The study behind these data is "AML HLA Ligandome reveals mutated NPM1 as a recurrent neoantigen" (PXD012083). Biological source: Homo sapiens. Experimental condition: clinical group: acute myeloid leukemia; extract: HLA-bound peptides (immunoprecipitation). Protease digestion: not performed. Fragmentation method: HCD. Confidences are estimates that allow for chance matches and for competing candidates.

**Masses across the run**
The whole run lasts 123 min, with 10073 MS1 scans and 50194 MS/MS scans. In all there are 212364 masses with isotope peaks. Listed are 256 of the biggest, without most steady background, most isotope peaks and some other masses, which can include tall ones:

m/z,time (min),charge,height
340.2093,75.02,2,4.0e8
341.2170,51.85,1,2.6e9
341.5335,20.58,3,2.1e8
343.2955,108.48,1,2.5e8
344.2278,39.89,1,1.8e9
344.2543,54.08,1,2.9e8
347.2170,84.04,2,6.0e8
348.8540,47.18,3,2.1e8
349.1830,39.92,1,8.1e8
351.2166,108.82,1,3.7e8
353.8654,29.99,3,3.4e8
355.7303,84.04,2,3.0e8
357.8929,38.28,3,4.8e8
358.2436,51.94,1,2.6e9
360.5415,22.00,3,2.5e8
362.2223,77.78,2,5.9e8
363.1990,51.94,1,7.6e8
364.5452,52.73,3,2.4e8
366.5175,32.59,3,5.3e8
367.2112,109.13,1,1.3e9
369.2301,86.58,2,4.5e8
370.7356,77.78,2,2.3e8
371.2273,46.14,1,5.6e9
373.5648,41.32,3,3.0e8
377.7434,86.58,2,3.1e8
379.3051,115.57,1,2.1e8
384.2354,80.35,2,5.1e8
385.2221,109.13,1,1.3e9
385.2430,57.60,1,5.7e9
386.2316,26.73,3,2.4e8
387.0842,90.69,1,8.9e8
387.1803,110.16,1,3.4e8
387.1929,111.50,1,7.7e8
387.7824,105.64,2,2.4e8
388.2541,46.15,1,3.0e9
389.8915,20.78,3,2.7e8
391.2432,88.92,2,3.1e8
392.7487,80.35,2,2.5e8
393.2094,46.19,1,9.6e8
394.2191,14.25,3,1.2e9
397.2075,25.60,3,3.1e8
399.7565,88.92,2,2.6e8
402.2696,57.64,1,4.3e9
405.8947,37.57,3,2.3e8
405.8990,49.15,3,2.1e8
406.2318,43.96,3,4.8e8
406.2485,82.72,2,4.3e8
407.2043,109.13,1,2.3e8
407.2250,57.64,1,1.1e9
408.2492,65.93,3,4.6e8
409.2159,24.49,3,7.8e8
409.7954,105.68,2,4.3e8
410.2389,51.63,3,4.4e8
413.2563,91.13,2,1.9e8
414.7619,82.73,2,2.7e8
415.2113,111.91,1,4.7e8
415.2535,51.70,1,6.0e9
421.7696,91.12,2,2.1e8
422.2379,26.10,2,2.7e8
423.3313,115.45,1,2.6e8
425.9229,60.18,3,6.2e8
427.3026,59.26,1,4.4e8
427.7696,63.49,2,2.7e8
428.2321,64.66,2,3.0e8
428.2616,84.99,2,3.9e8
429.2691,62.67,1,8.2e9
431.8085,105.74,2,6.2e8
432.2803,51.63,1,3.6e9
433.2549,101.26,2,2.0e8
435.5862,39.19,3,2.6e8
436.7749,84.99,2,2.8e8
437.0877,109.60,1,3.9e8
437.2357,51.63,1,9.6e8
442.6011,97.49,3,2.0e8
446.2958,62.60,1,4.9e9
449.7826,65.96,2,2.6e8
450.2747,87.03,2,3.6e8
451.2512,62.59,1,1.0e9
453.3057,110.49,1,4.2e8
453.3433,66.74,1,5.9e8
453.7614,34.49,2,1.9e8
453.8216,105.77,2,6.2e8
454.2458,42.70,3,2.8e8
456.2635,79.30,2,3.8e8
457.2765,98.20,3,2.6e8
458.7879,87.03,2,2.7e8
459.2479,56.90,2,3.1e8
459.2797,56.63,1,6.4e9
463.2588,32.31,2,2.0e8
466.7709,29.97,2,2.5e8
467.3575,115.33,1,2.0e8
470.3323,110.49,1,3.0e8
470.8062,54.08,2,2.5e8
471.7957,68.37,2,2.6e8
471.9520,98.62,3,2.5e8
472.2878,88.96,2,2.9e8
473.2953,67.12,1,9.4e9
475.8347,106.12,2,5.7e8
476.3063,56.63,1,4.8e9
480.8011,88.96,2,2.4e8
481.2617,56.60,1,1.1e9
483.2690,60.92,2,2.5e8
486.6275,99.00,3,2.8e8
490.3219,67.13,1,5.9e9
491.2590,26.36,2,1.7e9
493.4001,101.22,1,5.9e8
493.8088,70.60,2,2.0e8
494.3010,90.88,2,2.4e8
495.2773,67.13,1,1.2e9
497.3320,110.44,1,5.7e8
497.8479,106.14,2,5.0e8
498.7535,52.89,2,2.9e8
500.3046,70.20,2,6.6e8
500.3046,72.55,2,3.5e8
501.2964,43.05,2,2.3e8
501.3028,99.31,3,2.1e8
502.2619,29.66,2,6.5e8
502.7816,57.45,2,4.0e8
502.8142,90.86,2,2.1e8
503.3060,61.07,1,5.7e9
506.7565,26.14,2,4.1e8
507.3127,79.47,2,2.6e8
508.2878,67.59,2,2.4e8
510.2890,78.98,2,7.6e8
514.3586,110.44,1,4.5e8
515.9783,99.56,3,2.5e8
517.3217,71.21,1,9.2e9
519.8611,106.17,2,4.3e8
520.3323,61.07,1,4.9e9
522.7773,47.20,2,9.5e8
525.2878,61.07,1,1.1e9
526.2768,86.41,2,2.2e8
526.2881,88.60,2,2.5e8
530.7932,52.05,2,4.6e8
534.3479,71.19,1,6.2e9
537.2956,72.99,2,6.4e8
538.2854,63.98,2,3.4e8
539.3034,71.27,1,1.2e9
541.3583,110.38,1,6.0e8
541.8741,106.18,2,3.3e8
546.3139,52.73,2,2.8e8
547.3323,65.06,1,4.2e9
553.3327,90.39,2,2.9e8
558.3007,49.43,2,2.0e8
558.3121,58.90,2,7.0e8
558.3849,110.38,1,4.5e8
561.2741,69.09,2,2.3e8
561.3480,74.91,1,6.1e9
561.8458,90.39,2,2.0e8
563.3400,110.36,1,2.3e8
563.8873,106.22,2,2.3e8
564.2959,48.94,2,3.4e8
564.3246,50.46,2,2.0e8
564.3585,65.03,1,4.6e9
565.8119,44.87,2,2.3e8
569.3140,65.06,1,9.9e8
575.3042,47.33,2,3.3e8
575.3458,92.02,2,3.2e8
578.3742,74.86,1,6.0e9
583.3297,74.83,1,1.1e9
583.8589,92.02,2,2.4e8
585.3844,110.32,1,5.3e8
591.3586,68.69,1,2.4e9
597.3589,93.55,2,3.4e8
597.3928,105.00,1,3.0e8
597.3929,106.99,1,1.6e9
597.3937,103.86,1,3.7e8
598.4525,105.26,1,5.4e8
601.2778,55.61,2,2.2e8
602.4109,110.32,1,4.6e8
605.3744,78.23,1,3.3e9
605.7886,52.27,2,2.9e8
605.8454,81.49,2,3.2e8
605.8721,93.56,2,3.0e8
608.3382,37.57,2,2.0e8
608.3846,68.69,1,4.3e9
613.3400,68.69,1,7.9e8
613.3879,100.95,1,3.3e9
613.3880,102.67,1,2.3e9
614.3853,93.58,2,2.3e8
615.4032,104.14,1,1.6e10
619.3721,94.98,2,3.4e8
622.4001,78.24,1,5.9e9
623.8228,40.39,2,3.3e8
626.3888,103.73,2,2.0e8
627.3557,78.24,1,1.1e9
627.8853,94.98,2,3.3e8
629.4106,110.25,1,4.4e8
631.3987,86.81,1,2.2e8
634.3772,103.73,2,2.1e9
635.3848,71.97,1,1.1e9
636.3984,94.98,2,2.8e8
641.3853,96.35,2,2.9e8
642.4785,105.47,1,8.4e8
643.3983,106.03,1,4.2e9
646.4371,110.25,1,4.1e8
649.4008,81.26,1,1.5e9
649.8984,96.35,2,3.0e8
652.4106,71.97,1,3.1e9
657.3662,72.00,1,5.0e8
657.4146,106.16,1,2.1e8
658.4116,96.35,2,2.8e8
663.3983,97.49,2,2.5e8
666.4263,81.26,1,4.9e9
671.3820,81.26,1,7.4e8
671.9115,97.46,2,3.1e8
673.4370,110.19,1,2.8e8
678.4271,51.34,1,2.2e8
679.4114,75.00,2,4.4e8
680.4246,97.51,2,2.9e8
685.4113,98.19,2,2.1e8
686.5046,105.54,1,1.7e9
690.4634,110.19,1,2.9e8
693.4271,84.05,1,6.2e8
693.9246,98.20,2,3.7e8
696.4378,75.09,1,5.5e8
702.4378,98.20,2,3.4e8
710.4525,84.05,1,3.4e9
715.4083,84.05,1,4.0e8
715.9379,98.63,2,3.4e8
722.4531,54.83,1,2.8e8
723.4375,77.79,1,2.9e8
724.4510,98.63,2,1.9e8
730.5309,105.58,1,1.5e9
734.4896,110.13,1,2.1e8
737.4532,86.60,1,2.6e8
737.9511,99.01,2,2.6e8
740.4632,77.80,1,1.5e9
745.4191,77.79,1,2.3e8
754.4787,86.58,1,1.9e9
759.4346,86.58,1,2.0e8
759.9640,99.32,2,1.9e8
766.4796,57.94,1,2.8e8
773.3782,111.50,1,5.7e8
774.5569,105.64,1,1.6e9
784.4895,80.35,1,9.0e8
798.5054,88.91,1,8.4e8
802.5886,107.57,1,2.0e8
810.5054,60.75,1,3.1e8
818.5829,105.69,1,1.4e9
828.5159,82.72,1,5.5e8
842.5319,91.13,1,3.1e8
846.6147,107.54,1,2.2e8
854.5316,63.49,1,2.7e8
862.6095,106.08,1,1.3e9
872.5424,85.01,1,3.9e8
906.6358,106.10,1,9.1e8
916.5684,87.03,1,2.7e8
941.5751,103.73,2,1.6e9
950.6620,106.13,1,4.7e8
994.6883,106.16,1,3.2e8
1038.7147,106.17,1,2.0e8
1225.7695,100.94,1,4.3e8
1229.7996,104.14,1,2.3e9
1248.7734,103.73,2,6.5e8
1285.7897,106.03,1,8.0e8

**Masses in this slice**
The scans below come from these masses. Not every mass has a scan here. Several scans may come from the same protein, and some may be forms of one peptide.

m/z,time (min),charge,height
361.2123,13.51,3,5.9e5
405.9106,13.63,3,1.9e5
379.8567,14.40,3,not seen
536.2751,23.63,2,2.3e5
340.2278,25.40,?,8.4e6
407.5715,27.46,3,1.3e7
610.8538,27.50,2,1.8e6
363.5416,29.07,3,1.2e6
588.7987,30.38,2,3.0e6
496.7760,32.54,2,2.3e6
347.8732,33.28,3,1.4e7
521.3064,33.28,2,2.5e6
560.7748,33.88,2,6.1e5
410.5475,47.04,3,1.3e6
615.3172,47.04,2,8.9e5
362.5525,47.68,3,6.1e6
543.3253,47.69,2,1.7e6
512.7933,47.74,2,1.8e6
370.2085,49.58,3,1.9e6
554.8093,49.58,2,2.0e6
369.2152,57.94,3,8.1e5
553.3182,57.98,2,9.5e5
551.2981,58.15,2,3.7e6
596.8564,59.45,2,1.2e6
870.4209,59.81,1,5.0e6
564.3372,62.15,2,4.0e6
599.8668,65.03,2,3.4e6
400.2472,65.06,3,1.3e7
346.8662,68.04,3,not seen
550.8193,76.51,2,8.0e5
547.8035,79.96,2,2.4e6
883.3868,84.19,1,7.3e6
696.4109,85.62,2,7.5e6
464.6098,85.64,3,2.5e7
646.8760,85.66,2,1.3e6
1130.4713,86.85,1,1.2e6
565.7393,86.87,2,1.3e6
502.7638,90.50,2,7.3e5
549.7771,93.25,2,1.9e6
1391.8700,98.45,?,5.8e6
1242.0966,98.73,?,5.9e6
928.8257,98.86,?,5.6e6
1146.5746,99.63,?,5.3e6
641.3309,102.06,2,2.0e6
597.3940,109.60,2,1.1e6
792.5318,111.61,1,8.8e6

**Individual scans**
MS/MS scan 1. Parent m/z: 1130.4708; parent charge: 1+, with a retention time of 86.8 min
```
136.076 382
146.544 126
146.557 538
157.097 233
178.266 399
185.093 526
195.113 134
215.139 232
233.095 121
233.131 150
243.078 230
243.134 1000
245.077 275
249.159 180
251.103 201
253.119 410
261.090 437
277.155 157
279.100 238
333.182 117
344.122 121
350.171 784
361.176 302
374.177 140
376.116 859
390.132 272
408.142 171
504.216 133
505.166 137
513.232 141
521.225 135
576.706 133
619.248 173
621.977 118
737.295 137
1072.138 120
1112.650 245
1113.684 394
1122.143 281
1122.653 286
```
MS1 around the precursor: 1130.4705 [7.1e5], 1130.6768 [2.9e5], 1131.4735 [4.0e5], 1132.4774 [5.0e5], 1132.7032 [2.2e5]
Likeliest peptide: LEMEDYPSF
Match probability: 99%
Peak labels:
- 136.076: imm. Y
- 215.139: a2
- 243.134: b2
- 253.119: y2
- 350.171: y3
- 374.177: b3
- 376.116: int. MED
- 390.132: int. EME
- 408.142: int. EDY
- 513.232: y4

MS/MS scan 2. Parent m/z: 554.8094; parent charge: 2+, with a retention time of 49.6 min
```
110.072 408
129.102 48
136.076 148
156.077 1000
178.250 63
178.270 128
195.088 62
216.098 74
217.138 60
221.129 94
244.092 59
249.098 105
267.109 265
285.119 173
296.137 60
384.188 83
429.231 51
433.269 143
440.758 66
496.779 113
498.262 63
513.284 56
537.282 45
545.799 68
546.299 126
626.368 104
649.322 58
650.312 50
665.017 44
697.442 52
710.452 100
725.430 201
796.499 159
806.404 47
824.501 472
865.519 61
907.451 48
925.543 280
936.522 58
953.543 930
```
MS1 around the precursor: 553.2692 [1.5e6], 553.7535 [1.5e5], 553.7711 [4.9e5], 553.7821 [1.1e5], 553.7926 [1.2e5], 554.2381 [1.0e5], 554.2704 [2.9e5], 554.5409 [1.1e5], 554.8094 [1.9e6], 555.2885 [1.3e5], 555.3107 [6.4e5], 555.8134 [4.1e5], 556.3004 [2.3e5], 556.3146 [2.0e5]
Likeliest peptide: NELRIVVEH
Match probability: 99%
Peak labels:
- 110.072: imm. H
- 156.077: y1
- 216.098: a2
- 244.092: b2
- 267.109: y2-H2O
- 285.119: y2
- 384.188: y3
- 433.269: y7++
- 513.284: b4
- 545.799: parent-H2O++
- 546.299: parent-NH3++
- 626.368: b5
- 725.430: b6
- 824.501: b7
- 865.519: y7
- 925.543: a8
- 936.522: b8-NH3
- 953.543: b8

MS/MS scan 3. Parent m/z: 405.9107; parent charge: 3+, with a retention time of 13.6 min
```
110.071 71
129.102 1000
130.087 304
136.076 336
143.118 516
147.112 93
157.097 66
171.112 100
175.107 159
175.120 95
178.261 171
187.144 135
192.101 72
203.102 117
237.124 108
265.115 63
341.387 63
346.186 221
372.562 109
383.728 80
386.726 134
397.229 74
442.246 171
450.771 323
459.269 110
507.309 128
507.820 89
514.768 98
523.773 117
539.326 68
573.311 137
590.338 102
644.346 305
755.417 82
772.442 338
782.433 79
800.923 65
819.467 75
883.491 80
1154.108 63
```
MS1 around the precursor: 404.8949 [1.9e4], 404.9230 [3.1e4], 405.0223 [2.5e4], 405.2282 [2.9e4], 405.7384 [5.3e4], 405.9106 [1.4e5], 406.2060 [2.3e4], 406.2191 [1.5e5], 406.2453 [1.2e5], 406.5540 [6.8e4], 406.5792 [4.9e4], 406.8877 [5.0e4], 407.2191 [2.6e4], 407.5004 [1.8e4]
Likeliest peptide: TTIKKANINGR
Match probability: 99%
Peak labels:
- 175.107: a2
- 175.120: y1
- 203.102: b2
- 346.186: y3
- 386.726: y7++
- 442.246: y4-NH3
- 450.771: y8++
- 459.269: y4
- 507.309: y9++
- 573.311: y5
- 644.346: y6
- 755.417: y7-NH3
- 772.442: y7

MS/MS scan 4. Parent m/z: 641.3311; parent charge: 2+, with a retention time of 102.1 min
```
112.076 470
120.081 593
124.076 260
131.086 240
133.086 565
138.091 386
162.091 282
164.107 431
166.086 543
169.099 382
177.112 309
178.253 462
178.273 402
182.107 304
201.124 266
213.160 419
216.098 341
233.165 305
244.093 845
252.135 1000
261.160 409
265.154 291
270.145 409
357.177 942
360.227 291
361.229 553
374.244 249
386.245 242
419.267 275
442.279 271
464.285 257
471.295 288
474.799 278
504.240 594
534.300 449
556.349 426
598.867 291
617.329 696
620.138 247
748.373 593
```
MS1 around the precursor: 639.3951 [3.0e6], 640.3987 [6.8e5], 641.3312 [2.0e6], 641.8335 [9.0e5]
Likeliest peptide: NEIFLMPATVF
Match probability: 99%
Peak labels:
- 120.081: imm. F
- 166.086: y1
- 216.098: a2
- 244.093: b2
- 252.135: int. PAT-H2O
- 265.154: y2
- 270.145: int. PAT
- 357.177: b3
- 374.244: int. IFL
- 504.240: b4
- 617.329: b5
- 748.373: b6

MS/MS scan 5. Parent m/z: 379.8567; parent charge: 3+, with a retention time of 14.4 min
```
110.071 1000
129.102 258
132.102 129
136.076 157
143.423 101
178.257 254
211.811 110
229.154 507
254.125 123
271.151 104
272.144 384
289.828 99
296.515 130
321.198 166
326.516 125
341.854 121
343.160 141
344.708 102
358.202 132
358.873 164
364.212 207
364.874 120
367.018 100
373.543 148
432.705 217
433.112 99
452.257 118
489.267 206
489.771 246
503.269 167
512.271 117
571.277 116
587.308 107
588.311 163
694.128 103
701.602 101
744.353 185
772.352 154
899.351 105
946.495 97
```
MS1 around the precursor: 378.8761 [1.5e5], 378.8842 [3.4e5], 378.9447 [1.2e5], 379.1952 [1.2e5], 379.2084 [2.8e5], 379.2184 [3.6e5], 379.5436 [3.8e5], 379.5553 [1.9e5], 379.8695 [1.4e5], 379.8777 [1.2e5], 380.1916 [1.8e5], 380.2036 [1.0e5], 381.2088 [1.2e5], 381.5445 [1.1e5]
Likeliest peptide: NRYHNSHPL
Match probability: 99%
Peak labels:
- 110.071: imm. H
- 132.102: y1
- 136.076: imm. Y
- 229.154: y2
- 254.125: b2-NH3
- 271.151: b2
- 343.160: b5++
- 571.277: b4
- 744.353: a6
- 772.352: b6

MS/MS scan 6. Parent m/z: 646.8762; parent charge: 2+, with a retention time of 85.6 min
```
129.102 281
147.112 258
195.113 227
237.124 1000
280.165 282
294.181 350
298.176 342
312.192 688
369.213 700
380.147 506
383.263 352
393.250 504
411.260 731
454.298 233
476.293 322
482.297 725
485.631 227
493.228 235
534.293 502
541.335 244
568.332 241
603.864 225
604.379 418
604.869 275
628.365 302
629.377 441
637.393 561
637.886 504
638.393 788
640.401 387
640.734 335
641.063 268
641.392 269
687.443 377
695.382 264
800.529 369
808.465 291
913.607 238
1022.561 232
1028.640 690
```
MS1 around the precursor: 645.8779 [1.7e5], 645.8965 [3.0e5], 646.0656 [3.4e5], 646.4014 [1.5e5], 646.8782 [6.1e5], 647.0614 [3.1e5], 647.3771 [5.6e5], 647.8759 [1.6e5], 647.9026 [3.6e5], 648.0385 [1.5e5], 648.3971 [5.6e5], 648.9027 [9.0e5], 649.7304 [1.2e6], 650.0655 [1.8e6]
Likeliest peptide: TYDLIKDALLK
Match probability: 99%
Peak labels:
- 129.102: y1-H2O
- 147.112: y1
- 237.124: a2
- 380.147: b3
- 493.228: b4
- 541.335: y5-H2O
- 687.443: y6
- 800.529: y7
- 913.607: y8
- 1028.640: y9

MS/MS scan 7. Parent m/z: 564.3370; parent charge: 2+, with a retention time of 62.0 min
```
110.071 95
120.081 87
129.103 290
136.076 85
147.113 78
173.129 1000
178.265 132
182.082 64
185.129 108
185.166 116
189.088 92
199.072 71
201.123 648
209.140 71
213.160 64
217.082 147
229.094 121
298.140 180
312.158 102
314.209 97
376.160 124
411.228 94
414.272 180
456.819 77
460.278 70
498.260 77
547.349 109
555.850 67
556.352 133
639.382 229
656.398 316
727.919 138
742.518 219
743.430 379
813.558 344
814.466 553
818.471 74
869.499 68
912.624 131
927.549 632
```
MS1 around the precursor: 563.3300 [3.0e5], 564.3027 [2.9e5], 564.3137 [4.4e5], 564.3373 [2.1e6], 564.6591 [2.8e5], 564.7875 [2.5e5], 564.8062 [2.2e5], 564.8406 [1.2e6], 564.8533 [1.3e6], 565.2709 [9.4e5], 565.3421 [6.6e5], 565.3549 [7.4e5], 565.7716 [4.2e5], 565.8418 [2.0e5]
Likeliest peptide: TVIASPVDVVK
Match probability: 99%
Peak labels:
- 129.103: y1-H2O
- 147.113: y1
- 173.129: a2
- 185.129: int. IA
- 185.166: int. VI-CO
- 201.123: b2
- 213.160: int. VI
- 312.158: int. PVD
- 314.209: b3
- 460.278: y4
- 656.398: y6
- 743.430: y7
- 814.466: y8
- 927.549: y9

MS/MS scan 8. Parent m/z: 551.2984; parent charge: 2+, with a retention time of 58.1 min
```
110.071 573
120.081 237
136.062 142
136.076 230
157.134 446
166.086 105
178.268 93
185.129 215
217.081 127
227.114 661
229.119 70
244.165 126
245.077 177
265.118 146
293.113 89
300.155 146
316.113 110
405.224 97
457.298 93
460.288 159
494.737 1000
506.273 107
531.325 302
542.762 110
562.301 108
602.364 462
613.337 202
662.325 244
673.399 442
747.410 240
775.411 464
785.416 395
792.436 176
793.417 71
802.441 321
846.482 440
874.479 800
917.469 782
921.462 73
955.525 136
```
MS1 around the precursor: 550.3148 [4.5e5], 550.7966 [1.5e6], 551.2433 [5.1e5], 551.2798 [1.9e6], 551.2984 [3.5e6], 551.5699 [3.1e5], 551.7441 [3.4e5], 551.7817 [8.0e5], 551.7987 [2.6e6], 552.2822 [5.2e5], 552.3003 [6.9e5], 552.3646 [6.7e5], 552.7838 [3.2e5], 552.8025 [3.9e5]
Likeliest peptide: ALDEAAAALTR
Match probability: 99%
Peak labels:
- 157.134: a2
- 185.129: b2
- 300.155: b3
- 316.113: int. DEA
- 460.288: y4
- 531.325: y5
- 602.364: y6
- 673.399: y7
- 785.416: y8-NH3
- 802.441: y8
- 917.469: y9

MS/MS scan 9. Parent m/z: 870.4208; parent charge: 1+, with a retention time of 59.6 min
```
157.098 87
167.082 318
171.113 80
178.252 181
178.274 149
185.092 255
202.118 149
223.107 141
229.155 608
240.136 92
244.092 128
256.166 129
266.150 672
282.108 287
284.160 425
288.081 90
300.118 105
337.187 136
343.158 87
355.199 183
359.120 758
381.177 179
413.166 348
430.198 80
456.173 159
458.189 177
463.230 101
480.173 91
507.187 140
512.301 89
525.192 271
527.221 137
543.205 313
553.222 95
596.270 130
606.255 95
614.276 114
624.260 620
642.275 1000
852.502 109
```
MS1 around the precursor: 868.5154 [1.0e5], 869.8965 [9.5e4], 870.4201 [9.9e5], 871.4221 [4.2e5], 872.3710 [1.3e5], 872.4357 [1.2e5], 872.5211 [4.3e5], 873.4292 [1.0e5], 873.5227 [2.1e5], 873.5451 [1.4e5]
Likeliest peptide: AGDDPSVPL
Match probability: 99%
Peak labels:
- 157.098: int. PS-CO
- 167.082: int. PS-H2O
- 185.092: int. PS
- 229.155: y2
- 244.092: b3
- 266.150: int. PSV-H2O
- 282.108: int. DPS-H2O
- 284.160: int. PSV
- 288.081: int. GDD
- 300.118: int. DPS
- 359.120: b4
- 456.173: b5
- 525.192: b6-H2O
- 543.205: b6
- 614.276: a7
- 624.260: b7-H2O
- 642.275: b7

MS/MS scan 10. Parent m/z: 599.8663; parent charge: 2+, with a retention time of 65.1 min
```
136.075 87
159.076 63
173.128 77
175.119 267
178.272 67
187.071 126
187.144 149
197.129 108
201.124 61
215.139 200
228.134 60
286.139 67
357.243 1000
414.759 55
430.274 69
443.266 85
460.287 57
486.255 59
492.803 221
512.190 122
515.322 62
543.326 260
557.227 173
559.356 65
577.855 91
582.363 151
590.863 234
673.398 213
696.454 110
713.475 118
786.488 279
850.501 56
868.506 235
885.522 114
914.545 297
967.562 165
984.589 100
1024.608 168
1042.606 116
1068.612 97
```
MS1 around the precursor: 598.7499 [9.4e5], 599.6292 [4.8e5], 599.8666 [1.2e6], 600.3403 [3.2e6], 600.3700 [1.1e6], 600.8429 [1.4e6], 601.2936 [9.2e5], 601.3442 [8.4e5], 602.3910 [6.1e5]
Likeliest peptide: ITVGDLGIVRR
Match probability: 99%
Peak labels:
- 173.128: int. TV-CO
- 175.119: y1
- 187.144: a2
- 197.129: b2-H2O
- 201.124: int. TV
- 215.139: b2
- 357.243: y6++
- 414.759: y7++
- 443.266: y8++
- 486.255: b5
- 492.803: y9++
- 543.326: y10++
- 590.863: parent-H2O++
- 696.454: y6-NH3
- 713.475: y6
- 850.501: b9-H2O
- 868.506: b9
- 885.522: y8
- 967.562: y9-NH3
- 984.589: y9
- 1024.608: b10
- 1068.612: y10-NH3
Likely co-fragmented peptide: DAVQLNVIATR, charge 2, m/z 600.34; its peaks: b2 187.071, b3 286.139, y4 460.287, y5 559.356, y6 673.398, y7 786.488, y8 914.545

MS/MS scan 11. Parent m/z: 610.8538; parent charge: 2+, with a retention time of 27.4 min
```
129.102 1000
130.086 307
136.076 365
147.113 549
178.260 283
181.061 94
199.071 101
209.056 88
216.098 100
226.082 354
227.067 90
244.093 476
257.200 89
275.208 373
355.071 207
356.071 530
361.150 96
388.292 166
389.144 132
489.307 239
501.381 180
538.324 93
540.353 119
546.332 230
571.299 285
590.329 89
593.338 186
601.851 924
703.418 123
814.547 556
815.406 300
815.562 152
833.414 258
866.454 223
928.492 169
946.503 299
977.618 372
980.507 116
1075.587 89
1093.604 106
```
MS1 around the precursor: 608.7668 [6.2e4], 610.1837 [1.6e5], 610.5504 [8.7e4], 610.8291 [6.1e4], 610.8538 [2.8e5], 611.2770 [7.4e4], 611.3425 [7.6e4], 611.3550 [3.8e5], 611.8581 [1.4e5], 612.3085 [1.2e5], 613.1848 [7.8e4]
Likeliest peptide: ENYGQKIIKK
Match probability: 99%
Peak labels:
- 129.102: y1-H2O
- 130.086: y1-NH3
- 136.076: imm. Y
- 147.113: y1
- 216.098: a2
- 226.082: b2-H2O
- 227.067: b2-NH3
- 244.093: b2
- 257.200: y2-H2O
- 275.208: y2
- 388.292: y3
- 389.144: b3-H2O
- 489.307: y8++
- 501.381: y4
- 546.332: y9++
- 601.851: parent-H2O++
- 814.547: y7
- 815.406: b7-H2O
- 833.414: b7
- 928.492: b8-H2O
- 946.503: b8
- 977.618: y8

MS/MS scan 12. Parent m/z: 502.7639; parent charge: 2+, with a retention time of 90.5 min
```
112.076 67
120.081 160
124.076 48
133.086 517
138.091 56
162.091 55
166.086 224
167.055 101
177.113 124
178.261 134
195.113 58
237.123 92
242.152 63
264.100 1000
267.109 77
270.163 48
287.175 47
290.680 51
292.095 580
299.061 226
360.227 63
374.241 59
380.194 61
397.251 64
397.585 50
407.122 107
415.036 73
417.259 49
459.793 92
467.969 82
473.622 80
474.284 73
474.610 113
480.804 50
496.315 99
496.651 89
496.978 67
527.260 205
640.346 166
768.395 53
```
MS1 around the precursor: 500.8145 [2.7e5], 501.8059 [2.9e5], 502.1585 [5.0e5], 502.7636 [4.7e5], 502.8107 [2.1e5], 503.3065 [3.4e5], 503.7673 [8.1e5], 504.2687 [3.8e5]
Likeliest peptide: HELFLQAF
Match probability: 99%
Peak labels:
- 120.081: imm. F
- 166.086: y1
- 237.123: y2
- 267.109: b2
- 380.194: b3
- 527.260: b4
- 640.346: b5
- 768.395: b6

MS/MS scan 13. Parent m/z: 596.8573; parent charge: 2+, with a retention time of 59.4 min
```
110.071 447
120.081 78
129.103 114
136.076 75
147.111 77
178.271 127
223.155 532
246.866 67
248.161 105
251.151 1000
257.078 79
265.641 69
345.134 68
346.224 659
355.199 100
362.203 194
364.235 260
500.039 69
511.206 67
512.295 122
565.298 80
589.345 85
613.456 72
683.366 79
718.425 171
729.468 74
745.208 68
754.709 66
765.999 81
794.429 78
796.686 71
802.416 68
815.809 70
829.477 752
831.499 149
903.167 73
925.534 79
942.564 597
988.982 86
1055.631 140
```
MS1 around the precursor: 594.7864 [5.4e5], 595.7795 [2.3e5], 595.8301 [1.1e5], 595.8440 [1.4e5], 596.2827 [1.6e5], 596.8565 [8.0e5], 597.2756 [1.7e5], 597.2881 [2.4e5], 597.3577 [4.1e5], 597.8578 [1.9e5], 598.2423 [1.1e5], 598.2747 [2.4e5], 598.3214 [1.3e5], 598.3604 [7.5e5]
Likeliest peptide: HLLPSGIINTK
Match probability: 99%
Peak labels:
- 110.071: imm. H
- 129.103: y1-H2O
- 147.111: y1
- 223.155: a2
- 248.161: y2
- 251.151: b2
- 346.224: b3-H2O
- 355.199: int. LPSG
- 362.203: y3
- 364.235: b3
- 718.425: b7
- 829.477: y8
- 925.534: y9-NH3
- 942.564: y9

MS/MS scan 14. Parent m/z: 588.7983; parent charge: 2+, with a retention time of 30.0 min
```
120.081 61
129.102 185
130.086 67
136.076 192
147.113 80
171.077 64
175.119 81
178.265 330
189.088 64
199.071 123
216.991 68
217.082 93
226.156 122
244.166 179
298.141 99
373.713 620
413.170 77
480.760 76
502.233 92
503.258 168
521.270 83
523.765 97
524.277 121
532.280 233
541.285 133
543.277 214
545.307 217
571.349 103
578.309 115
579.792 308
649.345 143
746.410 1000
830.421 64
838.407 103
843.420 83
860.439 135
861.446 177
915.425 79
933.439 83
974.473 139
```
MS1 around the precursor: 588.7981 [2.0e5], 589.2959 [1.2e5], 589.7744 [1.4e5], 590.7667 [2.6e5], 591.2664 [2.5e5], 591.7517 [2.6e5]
Likeliest peptide: ESVDPKNYPK
Match probability: 99%
Peak labels:
- 129.102: y1-H2O
- 130.086: y1-NH3
- 136.076: imm. Y
- 147.113: y1
- 189.088: a2
- 199.071: b2-H2O
- 217.082: b2
- 226.156: y2-H2O
- 244.166: y2
- 298.141: b3-H2O
- 373.713: y6++
- 413.170: b4-H2O
- 480.760: y8++
- 503.258: y4-H2O
- 521.270: y4
- 524.277: y9++
- 579.792: parent-H2O++
- 746.410: y6
- 861.446: y7
- 915.425: b8-H2O
- 933.439: b8

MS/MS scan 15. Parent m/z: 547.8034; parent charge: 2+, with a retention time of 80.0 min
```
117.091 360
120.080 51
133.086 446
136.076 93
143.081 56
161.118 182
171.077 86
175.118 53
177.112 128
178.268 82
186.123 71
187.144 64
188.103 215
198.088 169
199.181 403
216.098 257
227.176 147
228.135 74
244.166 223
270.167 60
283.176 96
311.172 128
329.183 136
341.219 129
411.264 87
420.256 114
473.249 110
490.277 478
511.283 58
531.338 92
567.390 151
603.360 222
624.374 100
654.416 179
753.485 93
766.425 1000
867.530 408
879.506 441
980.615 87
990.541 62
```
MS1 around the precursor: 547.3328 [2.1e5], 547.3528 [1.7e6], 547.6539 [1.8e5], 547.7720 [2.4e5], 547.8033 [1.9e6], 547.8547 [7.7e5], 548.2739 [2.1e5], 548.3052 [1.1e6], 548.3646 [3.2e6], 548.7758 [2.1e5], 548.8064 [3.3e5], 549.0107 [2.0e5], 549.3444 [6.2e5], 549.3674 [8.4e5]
Likeliest peptide: NTIYIPFAR
Match probability: 99%
Peak labels:
- 120.080: imm. F
- 136.076: imm. Y
- 175.118: y1
- 188.103: a2
- 198.088: b2-H2O
- 216.098: b2
- 311.172: b3-H2O
- 329.183: b3
- 473.249: y4-NH3
- 490.277: y4
- 603.360: y5
- 766.425: y6
- 879.506: y7

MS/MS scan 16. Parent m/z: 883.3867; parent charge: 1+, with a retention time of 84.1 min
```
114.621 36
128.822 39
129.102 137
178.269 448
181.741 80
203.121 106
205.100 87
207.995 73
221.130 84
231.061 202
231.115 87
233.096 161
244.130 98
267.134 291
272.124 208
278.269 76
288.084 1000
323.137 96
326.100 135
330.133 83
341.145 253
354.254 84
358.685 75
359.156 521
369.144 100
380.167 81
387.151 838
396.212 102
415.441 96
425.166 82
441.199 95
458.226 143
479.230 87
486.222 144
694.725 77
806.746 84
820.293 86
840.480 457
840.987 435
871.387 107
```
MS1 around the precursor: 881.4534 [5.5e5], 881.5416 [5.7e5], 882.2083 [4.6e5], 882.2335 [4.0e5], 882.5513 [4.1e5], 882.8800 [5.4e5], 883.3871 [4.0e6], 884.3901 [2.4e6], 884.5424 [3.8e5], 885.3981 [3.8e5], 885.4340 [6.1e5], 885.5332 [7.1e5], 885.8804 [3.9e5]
Likeliest peptide: DDGVVMTF
Match probability: 98%
Peak labels:
- 231.061: b2
- 267.134: y2
- 272.124: int. DGV
- 288.084: b3
- 359.156: a4
- 369.144: b4-H2O
- 380.167: y3-H2O
- 387.151: b4
- 458.226: a5
- 479.230: y4-H2O
- 486.222: b5

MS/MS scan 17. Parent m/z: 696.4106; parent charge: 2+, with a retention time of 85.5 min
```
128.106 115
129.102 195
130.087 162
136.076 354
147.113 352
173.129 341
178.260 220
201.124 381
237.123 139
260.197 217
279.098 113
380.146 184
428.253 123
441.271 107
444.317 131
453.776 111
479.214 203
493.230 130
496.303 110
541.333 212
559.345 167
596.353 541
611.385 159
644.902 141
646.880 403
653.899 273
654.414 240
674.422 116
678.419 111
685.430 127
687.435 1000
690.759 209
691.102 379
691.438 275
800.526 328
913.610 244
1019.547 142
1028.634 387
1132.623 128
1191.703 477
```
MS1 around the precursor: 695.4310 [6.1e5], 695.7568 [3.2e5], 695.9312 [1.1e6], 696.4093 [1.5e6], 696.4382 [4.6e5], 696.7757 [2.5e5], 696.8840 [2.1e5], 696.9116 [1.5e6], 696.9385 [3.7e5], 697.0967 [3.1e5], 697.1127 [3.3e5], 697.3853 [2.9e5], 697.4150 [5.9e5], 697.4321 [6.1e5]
Compared with scan 6, this peptide measures about 99.07 Da heavier. Recurring here: scan 6's y1, y6, y7, y8 and y9. Shifted by that mass: that scan's b3 to 479.214 (b4 here).
Likeliest peptide: VTYDLIKDALLK
Match probability: 99%
Peak labels:
- 129.102: y1-H2O
- 130.087: y1-NH3
- 136.076: imm. Y
- 147.113: y1
- 173.129: a2
- 201.124: b2
- 260.197: y2
- 279.098: int. YD
- 380.146: int. TYD
- 428.253: int. IKDA
- 444.317: y4
- 479.214: b4
- 493.230: int. TYDL
- 541.333: y5-H2O
- 559.345: y5
- 596.353: y10++
- 646.880: y11++
- 687.435: y6
- 800.526: y7
- 913.610: y8
- 1019.547: b9
- 1028.634: y9
- 1132.623: b10
- 1191.703: y10

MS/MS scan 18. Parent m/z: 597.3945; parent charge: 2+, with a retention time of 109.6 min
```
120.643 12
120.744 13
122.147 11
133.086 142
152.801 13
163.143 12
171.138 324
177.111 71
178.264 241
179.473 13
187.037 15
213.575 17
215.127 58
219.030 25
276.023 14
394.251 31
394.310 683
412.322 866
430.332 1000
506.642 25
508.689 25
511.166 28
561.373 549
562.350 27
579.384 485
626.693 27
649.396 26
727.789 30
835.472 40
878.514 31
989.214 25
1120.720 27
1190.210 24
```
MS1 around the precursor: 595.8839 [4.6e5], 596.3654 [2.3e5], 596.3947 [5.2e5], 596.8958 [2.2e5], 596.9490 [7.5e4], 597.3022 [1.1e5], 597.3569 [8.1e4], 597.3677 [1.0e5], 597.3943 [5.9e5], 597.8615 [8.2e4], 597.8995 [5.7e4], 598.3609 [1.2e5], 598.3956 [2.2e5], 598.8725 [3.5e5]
Likeliest peptide: no confident match

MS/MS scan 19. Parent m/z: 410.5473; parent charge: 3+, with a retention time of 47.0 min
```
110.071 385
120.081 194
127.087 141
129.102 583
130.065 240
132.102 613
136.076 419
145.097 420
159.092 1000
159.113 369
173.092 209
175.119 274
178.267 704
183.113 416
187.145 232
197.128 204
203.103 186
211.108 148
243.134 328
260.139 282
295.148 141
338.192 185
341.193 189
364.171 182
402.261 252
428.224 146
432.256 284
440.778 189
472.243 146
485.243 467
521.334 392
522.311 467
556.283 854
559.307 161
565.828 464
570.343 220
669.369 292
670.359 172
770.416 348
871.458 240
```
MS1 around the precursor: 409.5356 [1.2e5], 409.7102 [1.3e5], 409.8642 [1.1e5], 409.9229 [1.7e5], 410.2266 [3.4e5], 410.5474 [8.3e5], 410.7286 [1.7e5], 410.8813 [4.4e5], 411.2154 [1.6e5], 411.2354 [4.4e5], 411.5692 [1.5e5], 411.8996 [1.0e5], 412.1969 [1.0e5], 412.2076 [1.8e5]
Likeliest peptide: ATWTTLAGSHGK
Match probability: 99%
Peak labels:
- 110.071: imm. H
- 129.102: y1-H2O
- 145.097: a2
- 159.092: imm. W
- 173.092: b2
- 341.193: y3
- 428.224: y4
- 485.243: y5
- 556.283: y6
- 669.369: y7
- 770.416: y8
- 871.458: y9

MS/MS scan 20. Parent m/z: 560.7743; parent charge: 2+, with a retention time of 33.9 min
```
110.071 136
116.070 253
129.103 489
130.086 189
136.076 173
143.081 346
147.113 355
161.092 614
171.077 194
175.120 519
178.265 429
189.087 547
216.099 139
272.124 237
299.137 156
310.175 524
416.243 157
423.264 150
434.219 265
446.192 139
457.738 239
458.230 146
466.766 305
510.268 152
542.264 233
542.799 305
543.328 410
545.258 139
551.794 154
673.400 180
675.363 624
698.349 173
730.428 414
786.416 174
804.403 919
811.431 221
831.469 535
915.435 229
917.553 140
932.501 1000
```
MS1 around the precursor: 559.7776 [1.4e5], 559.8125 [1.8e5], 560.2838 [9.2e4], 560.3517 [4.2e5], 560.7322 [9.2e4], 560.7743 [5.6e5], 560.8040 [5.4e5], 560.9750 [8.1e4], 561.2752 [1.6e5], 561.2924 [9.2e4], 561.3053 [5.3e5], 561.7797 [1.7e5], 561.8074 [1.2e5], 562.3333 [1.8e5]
Likeliest peptide: TSQELQMQR
Match probability: 99%
Peak labels:
- 161.092: a2
- 171.077: b2-H2O
- 175.120: y1
- 189.087: b2
- 299.137: b3-H2O
- 434.219: y3
- 446.192: b4
- 457.738: y7-H2O++
- 458.230: y7-NH3++
- 545.258: y4-NH3
- 675.363: y5
- 804.403: y6
- 915.435: y7-NH3

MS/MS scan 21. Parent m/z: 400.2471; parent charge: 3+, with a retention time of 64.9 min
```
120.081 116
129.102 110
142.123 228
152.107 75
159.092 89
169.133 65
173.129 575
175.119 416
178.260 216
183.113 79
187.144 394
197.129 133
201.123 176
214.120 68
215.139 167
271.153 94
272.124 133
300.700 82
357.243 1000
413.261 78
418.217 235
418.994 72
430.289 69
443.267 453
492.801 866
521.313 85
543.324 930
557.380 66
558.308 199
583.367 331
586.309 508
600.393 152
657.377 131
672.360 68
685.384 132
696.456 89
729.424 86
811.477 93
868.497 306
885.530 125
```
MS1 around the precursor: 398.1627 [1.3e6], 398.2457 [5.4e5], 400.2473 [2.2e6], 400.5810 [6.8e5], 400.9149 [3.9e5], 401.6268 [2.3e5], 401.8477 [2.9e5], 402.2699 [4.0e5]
The same neutral mass as scan 10, in a different charge state and at about the same time. Shared peaks include scan 10's b2, y1, y6++, y8, y8++, y9++ and y10++.
Likeliest peptide: ITVGDLGIVRR
Match probability: 99%
Peak labels:
- 173.129: int. TV-CO
- 175.119: y1
- 183.113: int. TV-H2O
- 187.144: a2
- 197.129: b2-H2O
- 201.123: int. TV
- 215.139: b2
- 272.124: int. VGD
- 300.700: y5++
- 357.243: y6++
- 413.261: y3-NH3
- 430.289: y3
- 443.267: y8++
- 492.801: y9++
- 543.324: y10++
- 583.367: y5-NH3
- 600.393: y5
- 696.456: y6-NH3
- 811.477: y7-NH3
- 885.530: y8

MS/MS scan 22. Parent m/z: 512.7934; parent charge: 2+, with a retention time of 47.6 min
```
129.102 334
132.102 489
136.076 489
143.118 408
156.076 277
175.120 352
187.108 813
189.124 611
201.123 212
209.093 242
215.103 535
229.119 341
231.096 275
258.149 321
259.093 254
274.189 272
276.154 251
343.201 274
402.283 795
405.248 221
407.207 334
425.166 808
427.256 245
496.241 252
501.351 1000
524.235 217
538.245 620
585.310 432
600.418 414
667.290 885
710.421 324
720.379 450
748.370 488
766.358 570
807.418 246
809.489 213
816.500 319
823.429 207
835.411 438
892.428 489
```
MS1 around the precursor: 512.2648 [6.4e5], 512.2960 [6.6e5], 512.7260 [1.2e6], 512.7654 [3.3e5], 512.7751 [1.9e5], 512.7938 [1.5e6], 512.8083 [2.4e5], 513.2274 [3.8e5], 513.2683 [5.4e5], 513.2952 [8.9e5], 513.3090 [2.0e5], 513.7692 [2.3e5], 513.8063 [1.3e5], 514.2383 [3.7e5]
Likeliest peptide: (-17.03)-QPTDVVKVR
Match probability: 99%
Peak labels:
- 175.120: y1
- 209.093: b2
- 274.189: y2
- 402.283: y3
- 425.166: b4
- 496.241: a5
- 501.351: y4
- 524.235: b5
- 600.418: y5
- 816.500: y7

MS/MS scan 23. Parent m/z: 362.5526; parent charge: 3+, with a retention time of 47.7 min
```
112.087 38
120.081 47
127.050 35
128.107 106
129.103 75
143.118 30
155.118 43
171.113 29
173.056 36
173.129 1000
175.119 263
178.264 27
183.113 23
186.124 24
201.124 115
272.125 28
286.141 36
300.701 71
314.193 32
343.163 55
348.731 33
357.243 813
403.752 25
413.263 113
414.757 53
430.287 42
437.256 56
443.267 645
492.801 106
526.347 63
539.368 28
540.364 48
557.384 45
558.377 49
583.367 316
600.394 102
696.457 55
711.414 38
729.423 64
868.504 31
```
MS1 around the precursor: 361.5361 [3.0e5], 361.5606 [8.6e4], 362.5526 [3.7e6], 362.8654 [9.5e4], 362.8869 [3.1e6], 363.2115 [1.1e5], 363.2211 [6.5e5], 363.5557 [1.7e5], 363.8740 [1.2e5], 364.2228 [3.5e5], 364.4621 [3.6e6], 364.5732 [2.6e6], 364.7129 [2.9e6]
Against scan 10, the neutral mass is about 113.08 Da lighter. Recurring here: that scan's y1, y6++, y7++, y8++ and y9++. Shifted by that mass: that scan's y6 to 600.394 (y5 here).
Likeliest peptide: TVGDLGIVRR
Match probability: 99%
Peak labels:
- 112.087: imm. R-NH3
- 143.118: int. LG-CO
- 171.113: int. LG
- 173.056: int. GD
- 173.129: a2
- 175.119: y1
- 183.113: b2-H2O
- 201.124: b2
- 272.125: int. VGD
- 286.141: int. GDL
- 300.701: y5++
- 314.193: y2-NH3
- 343.163: int. GDLG
- 348.731: y6-NH3++
- 357.243: y6++
- 413.263: y3-NH3
- 414.757: y7++
- 430.287: y3
- 443.267: y8++
- 492.801: y9++
- 526.347: y4-NH3
- 583.367: y5-NH3
- 600.394: y5
- 696.457: y6-NH3
- 868.504: y8-NH3

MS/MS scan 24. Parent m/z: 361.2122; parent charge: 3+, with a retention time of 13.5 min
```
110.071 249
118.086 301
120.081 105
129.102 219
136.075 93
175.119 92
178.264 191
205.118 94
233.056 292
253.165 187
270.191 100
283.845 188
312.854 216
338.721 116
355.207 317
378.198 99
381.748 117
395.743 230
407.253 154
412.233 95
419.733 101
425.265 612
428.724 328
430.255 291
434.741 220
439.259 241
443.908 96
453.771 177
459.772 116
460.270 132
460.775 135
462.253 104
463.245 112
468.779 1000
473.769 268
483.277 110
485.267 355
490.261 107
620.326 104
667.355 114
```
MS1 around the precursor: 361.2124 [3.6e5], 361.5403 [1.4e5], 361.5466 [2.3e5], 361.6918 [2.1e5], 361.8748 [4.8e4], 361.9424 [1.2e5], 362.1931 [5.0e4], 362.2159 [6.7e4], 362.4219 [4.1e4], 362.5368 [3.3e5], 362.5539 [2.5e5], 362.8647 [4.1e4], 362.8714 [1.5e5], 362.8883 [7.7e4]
Likeliest peptide: IRHIRNSSV
Match probability: 99%
Peak labels:
- 110.071: imm. H
- 118.086: y1
- 205.118: y2
- 253.165: b2-NH3
- 270.191: b2
- 338.721: b5++
- 355.207: parent-H2O+++
- 395.743: b6++
- 407.253: b3
- 430.255: b7-H2O++
- 439.259: b7++
- 473.769: b8-H2O++

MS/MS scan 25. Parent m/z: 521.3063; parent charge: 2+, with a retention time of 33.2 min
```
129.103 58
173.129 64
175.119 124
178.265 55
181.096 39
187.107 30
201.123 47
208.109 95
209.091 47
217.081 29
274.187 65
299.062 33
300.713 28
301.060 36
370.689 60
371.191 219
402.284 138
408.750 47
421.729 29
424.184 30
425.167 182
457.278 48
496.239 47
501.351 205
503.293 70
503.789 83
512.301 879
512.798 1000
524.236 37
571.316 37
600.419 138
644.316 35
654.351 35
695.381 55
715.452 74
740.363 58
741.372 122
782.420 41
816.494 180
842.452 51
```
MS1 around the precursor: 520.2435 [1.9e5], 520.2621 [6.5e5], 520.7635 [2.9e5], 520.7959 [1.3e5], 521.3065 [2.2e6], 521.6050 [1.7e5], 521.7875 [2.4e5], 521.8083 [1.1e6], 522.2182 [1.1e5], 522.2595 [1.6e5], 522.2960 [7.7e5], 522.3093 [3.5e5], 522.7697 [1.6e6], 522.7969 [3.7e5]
Against scan 22, the neutral mass is about 17.03 Da heavier. Recurring here: that scan's y1, y2, y3, y4, y5 and y7.
Likeliest peptide: QPTDVVKVR
Match probability: 99%
Peak labels:
- 175.119: y1
- 208.109: b2-H2O
- 209.091: b2-NH3
- 217.081: int. TD
- 274.187: y2
- 300.713: y5++
- 402.284: y3
- 408.750: y7++
- 424.184: b4-H2O
- 425.167: b4-NH3
- 457.278: y8++
- 501.351: y4
- 512.301: parent-H2O++
- 512.798: parent-NH3++
- 524.236: b5-NH3
- 600.419: y5
- 715.452: y6
- 816.494: y7

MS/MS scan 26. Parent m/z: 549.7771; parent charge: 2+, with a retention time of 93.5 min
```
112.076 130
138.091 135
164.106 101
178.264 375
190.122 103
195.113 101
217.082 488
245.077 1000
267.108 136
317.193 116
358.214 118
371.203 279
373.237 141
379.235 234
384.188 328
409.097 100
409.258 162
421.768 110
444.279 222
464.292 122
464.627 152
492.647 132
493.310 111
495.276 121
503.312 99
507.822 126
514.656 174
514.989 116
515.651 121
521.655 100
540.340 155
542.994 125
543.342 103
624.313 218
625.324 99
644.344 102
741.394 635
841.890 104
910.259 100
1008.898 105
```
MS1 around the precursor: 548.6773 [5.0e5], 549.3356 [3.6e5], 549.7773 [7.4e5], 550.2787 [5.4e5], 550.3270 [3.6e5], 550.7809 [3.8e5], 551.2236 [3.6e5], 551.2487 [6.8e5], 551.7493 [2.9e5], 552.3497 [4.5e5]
Likeliest peptide: DELPFLHEV
Match probability: 85%
Peak labels:
- 217.082: a2
- 245.077: b2
- 358.214: int. LPF
- 371.203: y6++
- 384.188: y3
- 495.276: int. PFLH
- 624.313: int. PFLHE
- 644.344: y5
- 741.394: y6

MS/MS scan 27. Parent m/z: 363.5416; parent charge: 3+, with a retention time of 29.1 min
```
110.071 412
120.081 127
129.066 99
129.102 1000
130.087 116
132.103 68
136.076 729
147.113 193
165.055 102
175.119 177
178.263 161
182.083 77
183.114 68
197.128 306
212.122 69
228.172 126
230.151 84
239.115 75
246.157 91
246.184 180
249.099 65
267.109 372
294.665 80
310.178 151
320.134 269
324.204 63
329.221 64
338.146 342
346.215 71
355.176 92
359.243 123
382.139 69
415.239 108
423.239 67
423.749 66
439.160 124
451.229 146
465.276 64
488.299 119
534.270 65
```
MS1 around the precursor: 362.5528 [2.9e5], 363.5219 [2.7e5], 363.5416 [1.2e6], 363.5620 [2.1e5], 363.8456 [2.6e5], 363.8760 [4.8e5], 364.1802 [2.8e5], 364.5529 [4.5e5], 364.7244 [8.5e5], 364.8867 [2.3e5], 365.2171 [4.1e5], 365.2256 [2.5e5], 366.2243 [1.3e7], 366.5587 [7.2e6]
Likeliest peptide: HEAITKVKY
Match probability: 99%
Peak labels:
- 110.071: imm. H
- 136.076: imm. Y
- 182.083: y1
- 239.115: a2
- 249.099: b2-H2O
- 267.109: b2
- 310.178: y2
- 320.134: b3-H2O
- 329.221: int. TKV
- 338.146: b3
- 423.239: a4
- 451.229: b4
- 534.270: b5-H2O

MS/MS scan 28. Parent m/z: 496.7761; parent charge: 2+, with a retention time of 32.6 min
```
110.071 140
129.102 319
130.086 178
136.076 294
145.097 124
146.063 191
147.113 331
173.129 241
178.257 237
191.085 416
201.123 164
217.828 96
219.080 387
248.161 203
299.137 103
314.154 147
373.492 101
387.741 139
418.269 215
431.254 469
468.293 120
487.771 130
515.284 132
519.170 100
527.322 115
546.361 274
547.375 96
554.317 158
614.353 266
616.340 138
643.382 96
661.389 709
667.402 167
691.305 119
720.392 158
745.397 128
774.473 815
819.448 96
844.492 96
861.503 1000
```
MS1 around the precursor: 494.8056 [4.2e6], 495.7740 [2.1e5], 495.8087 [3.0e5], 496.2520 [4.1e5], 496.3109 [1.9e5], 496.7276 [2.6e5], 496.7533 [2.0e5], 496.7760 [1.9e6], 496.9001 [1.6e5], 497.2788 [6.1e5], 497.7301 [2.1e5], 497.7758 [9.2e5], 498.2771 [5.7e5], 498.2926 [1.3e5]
Likeliest peptide: MSIDKAVTK
Match probability: 99%
Peak labels:
- 129.102: y1-H2O
- 130.086: y1-NH3
- 147.113: y1
- 191.085: a2
- 201.123: y4-NH3++
- 219.080: b2
- 248.161: y2
- 314.154: b3-H2O
- 387.741: y7++
- 418.269: y4
- 431.254: y8++
- 487.771: parent-H2O++
- 546.361: y5
- 643.382: y6-H2O
- 661.389: y6
- 745.397: b7
- 774.473: y7
- 861.503: y8

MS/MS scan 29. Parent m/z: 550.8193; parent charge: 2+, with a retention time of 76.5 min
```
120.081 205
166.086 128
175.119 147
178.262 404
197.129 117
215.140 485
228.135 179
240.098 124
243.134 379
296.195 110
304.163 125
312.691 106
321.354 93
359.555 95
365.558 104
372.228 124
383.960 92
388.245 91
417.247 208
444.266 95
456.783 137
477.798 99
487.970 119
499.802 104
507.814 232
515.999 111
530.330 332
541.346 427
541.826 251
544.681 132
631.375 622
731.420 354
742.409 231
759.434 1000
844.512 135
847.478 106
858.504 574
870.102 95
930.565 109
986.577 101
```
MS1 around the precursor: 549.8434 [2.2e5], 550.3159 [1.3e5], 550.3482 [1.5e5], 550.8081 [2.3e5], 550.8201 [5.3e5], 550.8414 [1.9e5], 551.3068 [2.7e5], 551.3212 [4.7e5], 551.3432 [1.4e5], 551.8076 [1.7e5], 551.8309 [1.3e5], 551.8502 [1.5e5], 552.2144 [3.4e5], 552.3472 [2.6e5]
Likeliest peptide: ELVQTLLER
Match probability: 99%
Peak labels:
- 175.119: y1
- 215.140: a2
- 228.135: int. VQ
- 243.134: b2
- 304.163: y2
- 417.247: y3
- 530.330: y4
- 631.375: y5
- 742.409: y6-NH3
- 759.434: y6
- 858.504: y7

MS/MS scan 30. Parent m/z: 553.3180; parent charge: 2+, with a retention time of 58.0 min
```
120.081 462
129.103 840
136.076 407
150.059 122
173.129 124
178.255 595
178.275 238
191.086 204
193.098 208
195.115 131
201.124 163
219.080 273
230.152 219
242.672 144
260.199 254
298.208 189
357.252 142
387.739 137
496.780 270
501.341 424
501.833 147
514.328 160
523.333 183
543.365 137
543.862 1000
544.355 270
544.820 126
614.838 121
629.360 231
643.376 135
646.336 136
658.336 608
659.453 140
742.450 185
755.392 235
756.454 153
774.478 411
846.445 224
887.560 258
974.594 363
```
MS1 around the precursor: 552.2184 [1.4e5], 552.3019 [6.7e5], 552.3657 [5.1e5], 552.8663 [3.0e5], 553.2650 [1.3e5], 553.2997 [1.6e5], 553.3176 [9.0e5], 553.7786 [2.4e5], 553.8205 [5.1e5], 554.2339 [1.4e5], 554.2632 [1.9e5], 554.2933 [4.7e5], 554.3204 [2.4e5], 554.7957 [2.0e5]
Relative to scan 28, the neutral mass is about 113.08 Da heavier. The peaks in common include that scan's b2. Shifted by that mass: that scan's y1 to 260.199 (y2 here), y5 to 659.453 (y6 here), y6 to 774.478 (y7 here), y7 to 887.560 (y8 here), y8 to 974.594 (y9 here).
Likeliest peptide: MSIDKAVTKL
Match probability: 99%
Peak labels:
- 191.086: a2
- 219.080: b2
- 260.199: y2
- 387.739: y7++
- 514.328: y5-NH3
- 646.336: b6
- 659.453: y6
- 756.454: y7-H2O
- 774.478: y7
- 846.445: b8
- 887.560: y8
- 974.594: y9

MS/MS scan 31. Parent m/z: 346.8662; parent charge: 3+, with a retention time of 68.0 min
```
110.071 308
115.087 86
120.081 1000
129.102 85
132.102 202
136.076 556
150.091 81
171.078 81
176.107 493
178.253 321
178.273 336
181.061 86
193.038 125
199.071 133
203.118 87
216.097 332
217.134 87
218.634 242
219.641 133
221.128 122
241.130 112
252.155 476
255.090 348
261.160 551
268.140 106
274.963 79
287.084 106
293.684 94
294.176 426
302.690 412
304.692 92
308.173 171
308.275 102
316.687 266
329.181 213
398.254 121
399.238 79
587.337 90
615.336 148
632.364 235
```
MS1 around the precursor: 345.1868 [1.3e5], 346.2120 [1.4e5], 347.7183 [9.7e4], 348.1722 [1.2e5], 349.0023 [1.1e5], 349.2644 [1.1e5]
Likeliest peptide: QRLPHFQL
Match probability: 90%
Peak labels:
- 110.071: imm. H
- 120.081: imm. F
- 132.102: y1
- 268.140: b2-NH3
- 308.173: b5-NH3++
- 316.687: b5++
- 398.254: b3
- 615.336: b5-NH3
- 632.364: b5

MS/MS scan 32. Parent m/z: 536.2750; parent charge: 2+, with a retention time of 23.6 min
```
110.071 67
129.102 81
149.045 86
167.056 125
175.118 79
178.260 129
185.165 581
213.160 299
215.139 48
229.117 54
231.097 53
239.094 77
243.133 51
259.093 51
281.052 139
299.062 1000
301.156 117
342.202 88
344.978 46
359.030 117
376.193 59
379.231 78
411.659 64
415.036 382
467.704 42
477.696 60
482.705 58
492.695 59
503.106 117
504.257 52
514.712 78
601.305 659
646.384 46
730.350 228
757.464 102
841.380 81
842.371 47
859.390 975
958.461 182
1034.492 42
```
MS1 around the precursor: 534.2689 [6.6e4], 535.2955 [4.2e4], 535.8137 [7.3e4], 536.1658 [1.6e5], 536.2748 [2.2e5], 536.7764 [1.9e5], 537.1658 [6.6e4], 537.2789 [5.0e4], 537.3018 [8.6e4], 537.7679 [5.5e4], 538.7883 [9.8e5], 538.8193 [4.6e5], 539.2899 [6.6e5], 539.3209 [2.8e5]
Likeliest peptide: IVEEPQSNR
Match probability: 99%
Peak labels:
- 175.118: y1
- 185.165: a2
- 213.160: b2
- 229.117: int. VE
- 231.097: int. EE-CO
- 259.093: int. EE
- 301.156: y5++
- 342.202: b3
- 376.193: y3
- 504.257: y4
- 601.305: y5
- 730.350: y6
- 841.380: y7-H2O
- 842.371: y7-NH3
- 859.390: y7
- 958.461: y8

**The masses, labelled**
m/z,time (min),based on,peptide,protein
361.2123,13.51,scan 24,IRHIRNSSV,SETX
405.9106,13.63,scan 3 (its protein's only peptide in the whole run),TTIKKANINGR,KIDINS220 (rests on one peptide)
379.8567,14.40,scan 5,NRYHNSHPL,YJU2B
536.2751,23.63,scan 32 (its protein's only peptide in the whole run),IVEEPQSNR,OXSR1 (rests on one peptide)
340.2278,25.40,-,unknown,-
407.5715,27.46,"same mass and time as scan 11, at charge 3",ENYGQKIIKK,SUZ12
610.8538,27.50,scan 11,ENYGQKIIKK,SUZ12
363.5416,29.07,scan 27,HEAITKVKY,KAT8
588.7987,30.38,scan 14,ESVDPKNYPK,IL1B
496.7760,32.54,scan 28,MSIDKAVTK,SUZ12
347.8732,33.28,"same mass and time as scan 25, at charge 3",QPTDVVKVR,UCP2 (or a close relative)
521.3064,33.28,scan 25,QPTDVVKVR,UCP2 (or a close relative)
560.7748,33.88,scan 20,TSQELQMQR,SETX
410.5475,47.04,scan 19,ATWTTLAGSHGK,ANKRD17
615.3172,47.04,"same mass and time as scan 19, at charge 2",ATWTTLAGSHGK,ANKRD17
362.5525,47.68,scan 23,TVGDLGIVRR,YJU2B
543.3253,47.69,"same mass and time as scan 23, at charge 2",TVGDLGIVRR,YJU2B
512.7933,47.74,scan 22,(-17.03)-QPTDVVKVR,UCP2 (or a close relative)
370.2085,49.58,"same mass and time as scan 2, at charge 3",NELRIVVEH,TMEM33
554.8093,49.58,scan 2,NELRIVVEH,TMEM33
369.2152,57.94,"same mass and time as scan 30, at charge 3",MSIDKAVTKL,SUZ12
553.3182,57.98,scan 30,MSIDKAVTKL,SUZ12
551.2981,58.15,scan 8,ALDEAAAALTR,ANKRD17 (or a close relative)
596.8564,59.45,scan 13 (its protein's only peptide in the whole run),HLLPSGIINTK,ADSS1 (rests on one peptide)
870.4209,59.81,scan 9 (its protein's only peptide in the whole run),AGDDPSVPL,PPP1R3D (rests on one peptide)
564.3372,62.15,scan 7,TVIASPVDVVK,UCP2
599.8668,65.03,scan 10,ITVGDLGIVRR,YJU2B
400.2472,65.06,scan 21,ITVGDLGIVRR,YJU2B
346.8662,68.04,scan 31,QRLPHFQL,TMEM33
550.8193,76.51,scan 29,ELVQTLLER,ANKRD17
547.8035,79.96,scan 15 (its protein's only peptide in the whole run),NTIYIPFAR,CCDC14 (rests on one peptide)
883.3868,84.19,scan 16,DDGVVMTF,AATF
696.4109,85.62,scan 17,VTYDLIKDALLK,UCP2
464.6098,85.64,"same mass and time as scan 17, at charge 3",VTYDLIKDALLK,UCP2
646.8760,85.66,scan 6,TYDLIKDALLK,UCP2
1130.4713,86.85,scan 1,LEMEDYPSF,AATF
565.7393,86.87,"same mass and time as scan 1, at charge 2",LEMEDYPSF,AATF
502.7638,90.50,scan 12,HELFLQAF,SUZ12
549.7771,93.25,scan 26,DELPFLHEV,SETX
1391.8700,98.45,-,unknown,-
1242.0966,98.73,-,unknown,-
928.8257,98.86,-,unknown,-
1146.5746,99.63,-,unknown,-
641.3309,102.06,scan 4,NEIFLMPATVF,TMEM33
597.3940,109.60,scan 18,unknown,-
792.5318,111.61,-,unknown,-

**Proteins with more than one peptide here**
- Scans 1 and 16: 2 peptides of Protein AATF (AATF, Q9NY61). These scans cover residues 205-212 and 343-351 of its 560 residues.
- Scans 2, 4 and 31: 3 peptides of Transmembrane protein 33 (TMEM33, P57088). These scans cover residues 72-79, 163-173 and 209-217 of its 247 residues.
- Scans 5, 10, 21 and 23: 3 peptides of Probable splicing factor YJU2B (YJU2B, P13994). These scans cover residues 24-32 and 288-298 of its 396 residues.
- Scans 6, 7, 17, 22 and 25: 4 peptides of Dicarboxylate carrier SLC25A8 (UCP2, P55851). These scans cover residues 135-143, 195-206 and 229-239 of its 309 residues. 1 of the peptides could also come from a close relative.
- Scans 8, 19 and 29: 3 peptides of Ankyrin repeat domain-containing protein 17 (ANKRD17, O75179). These scans cover residues 211-221, 1097-1105 and 1546-1557 of its 2603 residues. 1 of the peptides could also come from a close relative.
- Scans 11, 12, 28 and 30: 4 peptides of Polycomb protein SUZ12 (SUZ12, Q15022). These scans cover residues 83-90, 641-650 and 672-681 of its 739 residues.
- Scans 20, 24 and 26: 3 peptides of Probable helicase senataxin (SETX, Q7Z333). These scans cover residues 52-60, 328-336 and 1344-1352 of its 2677 residues.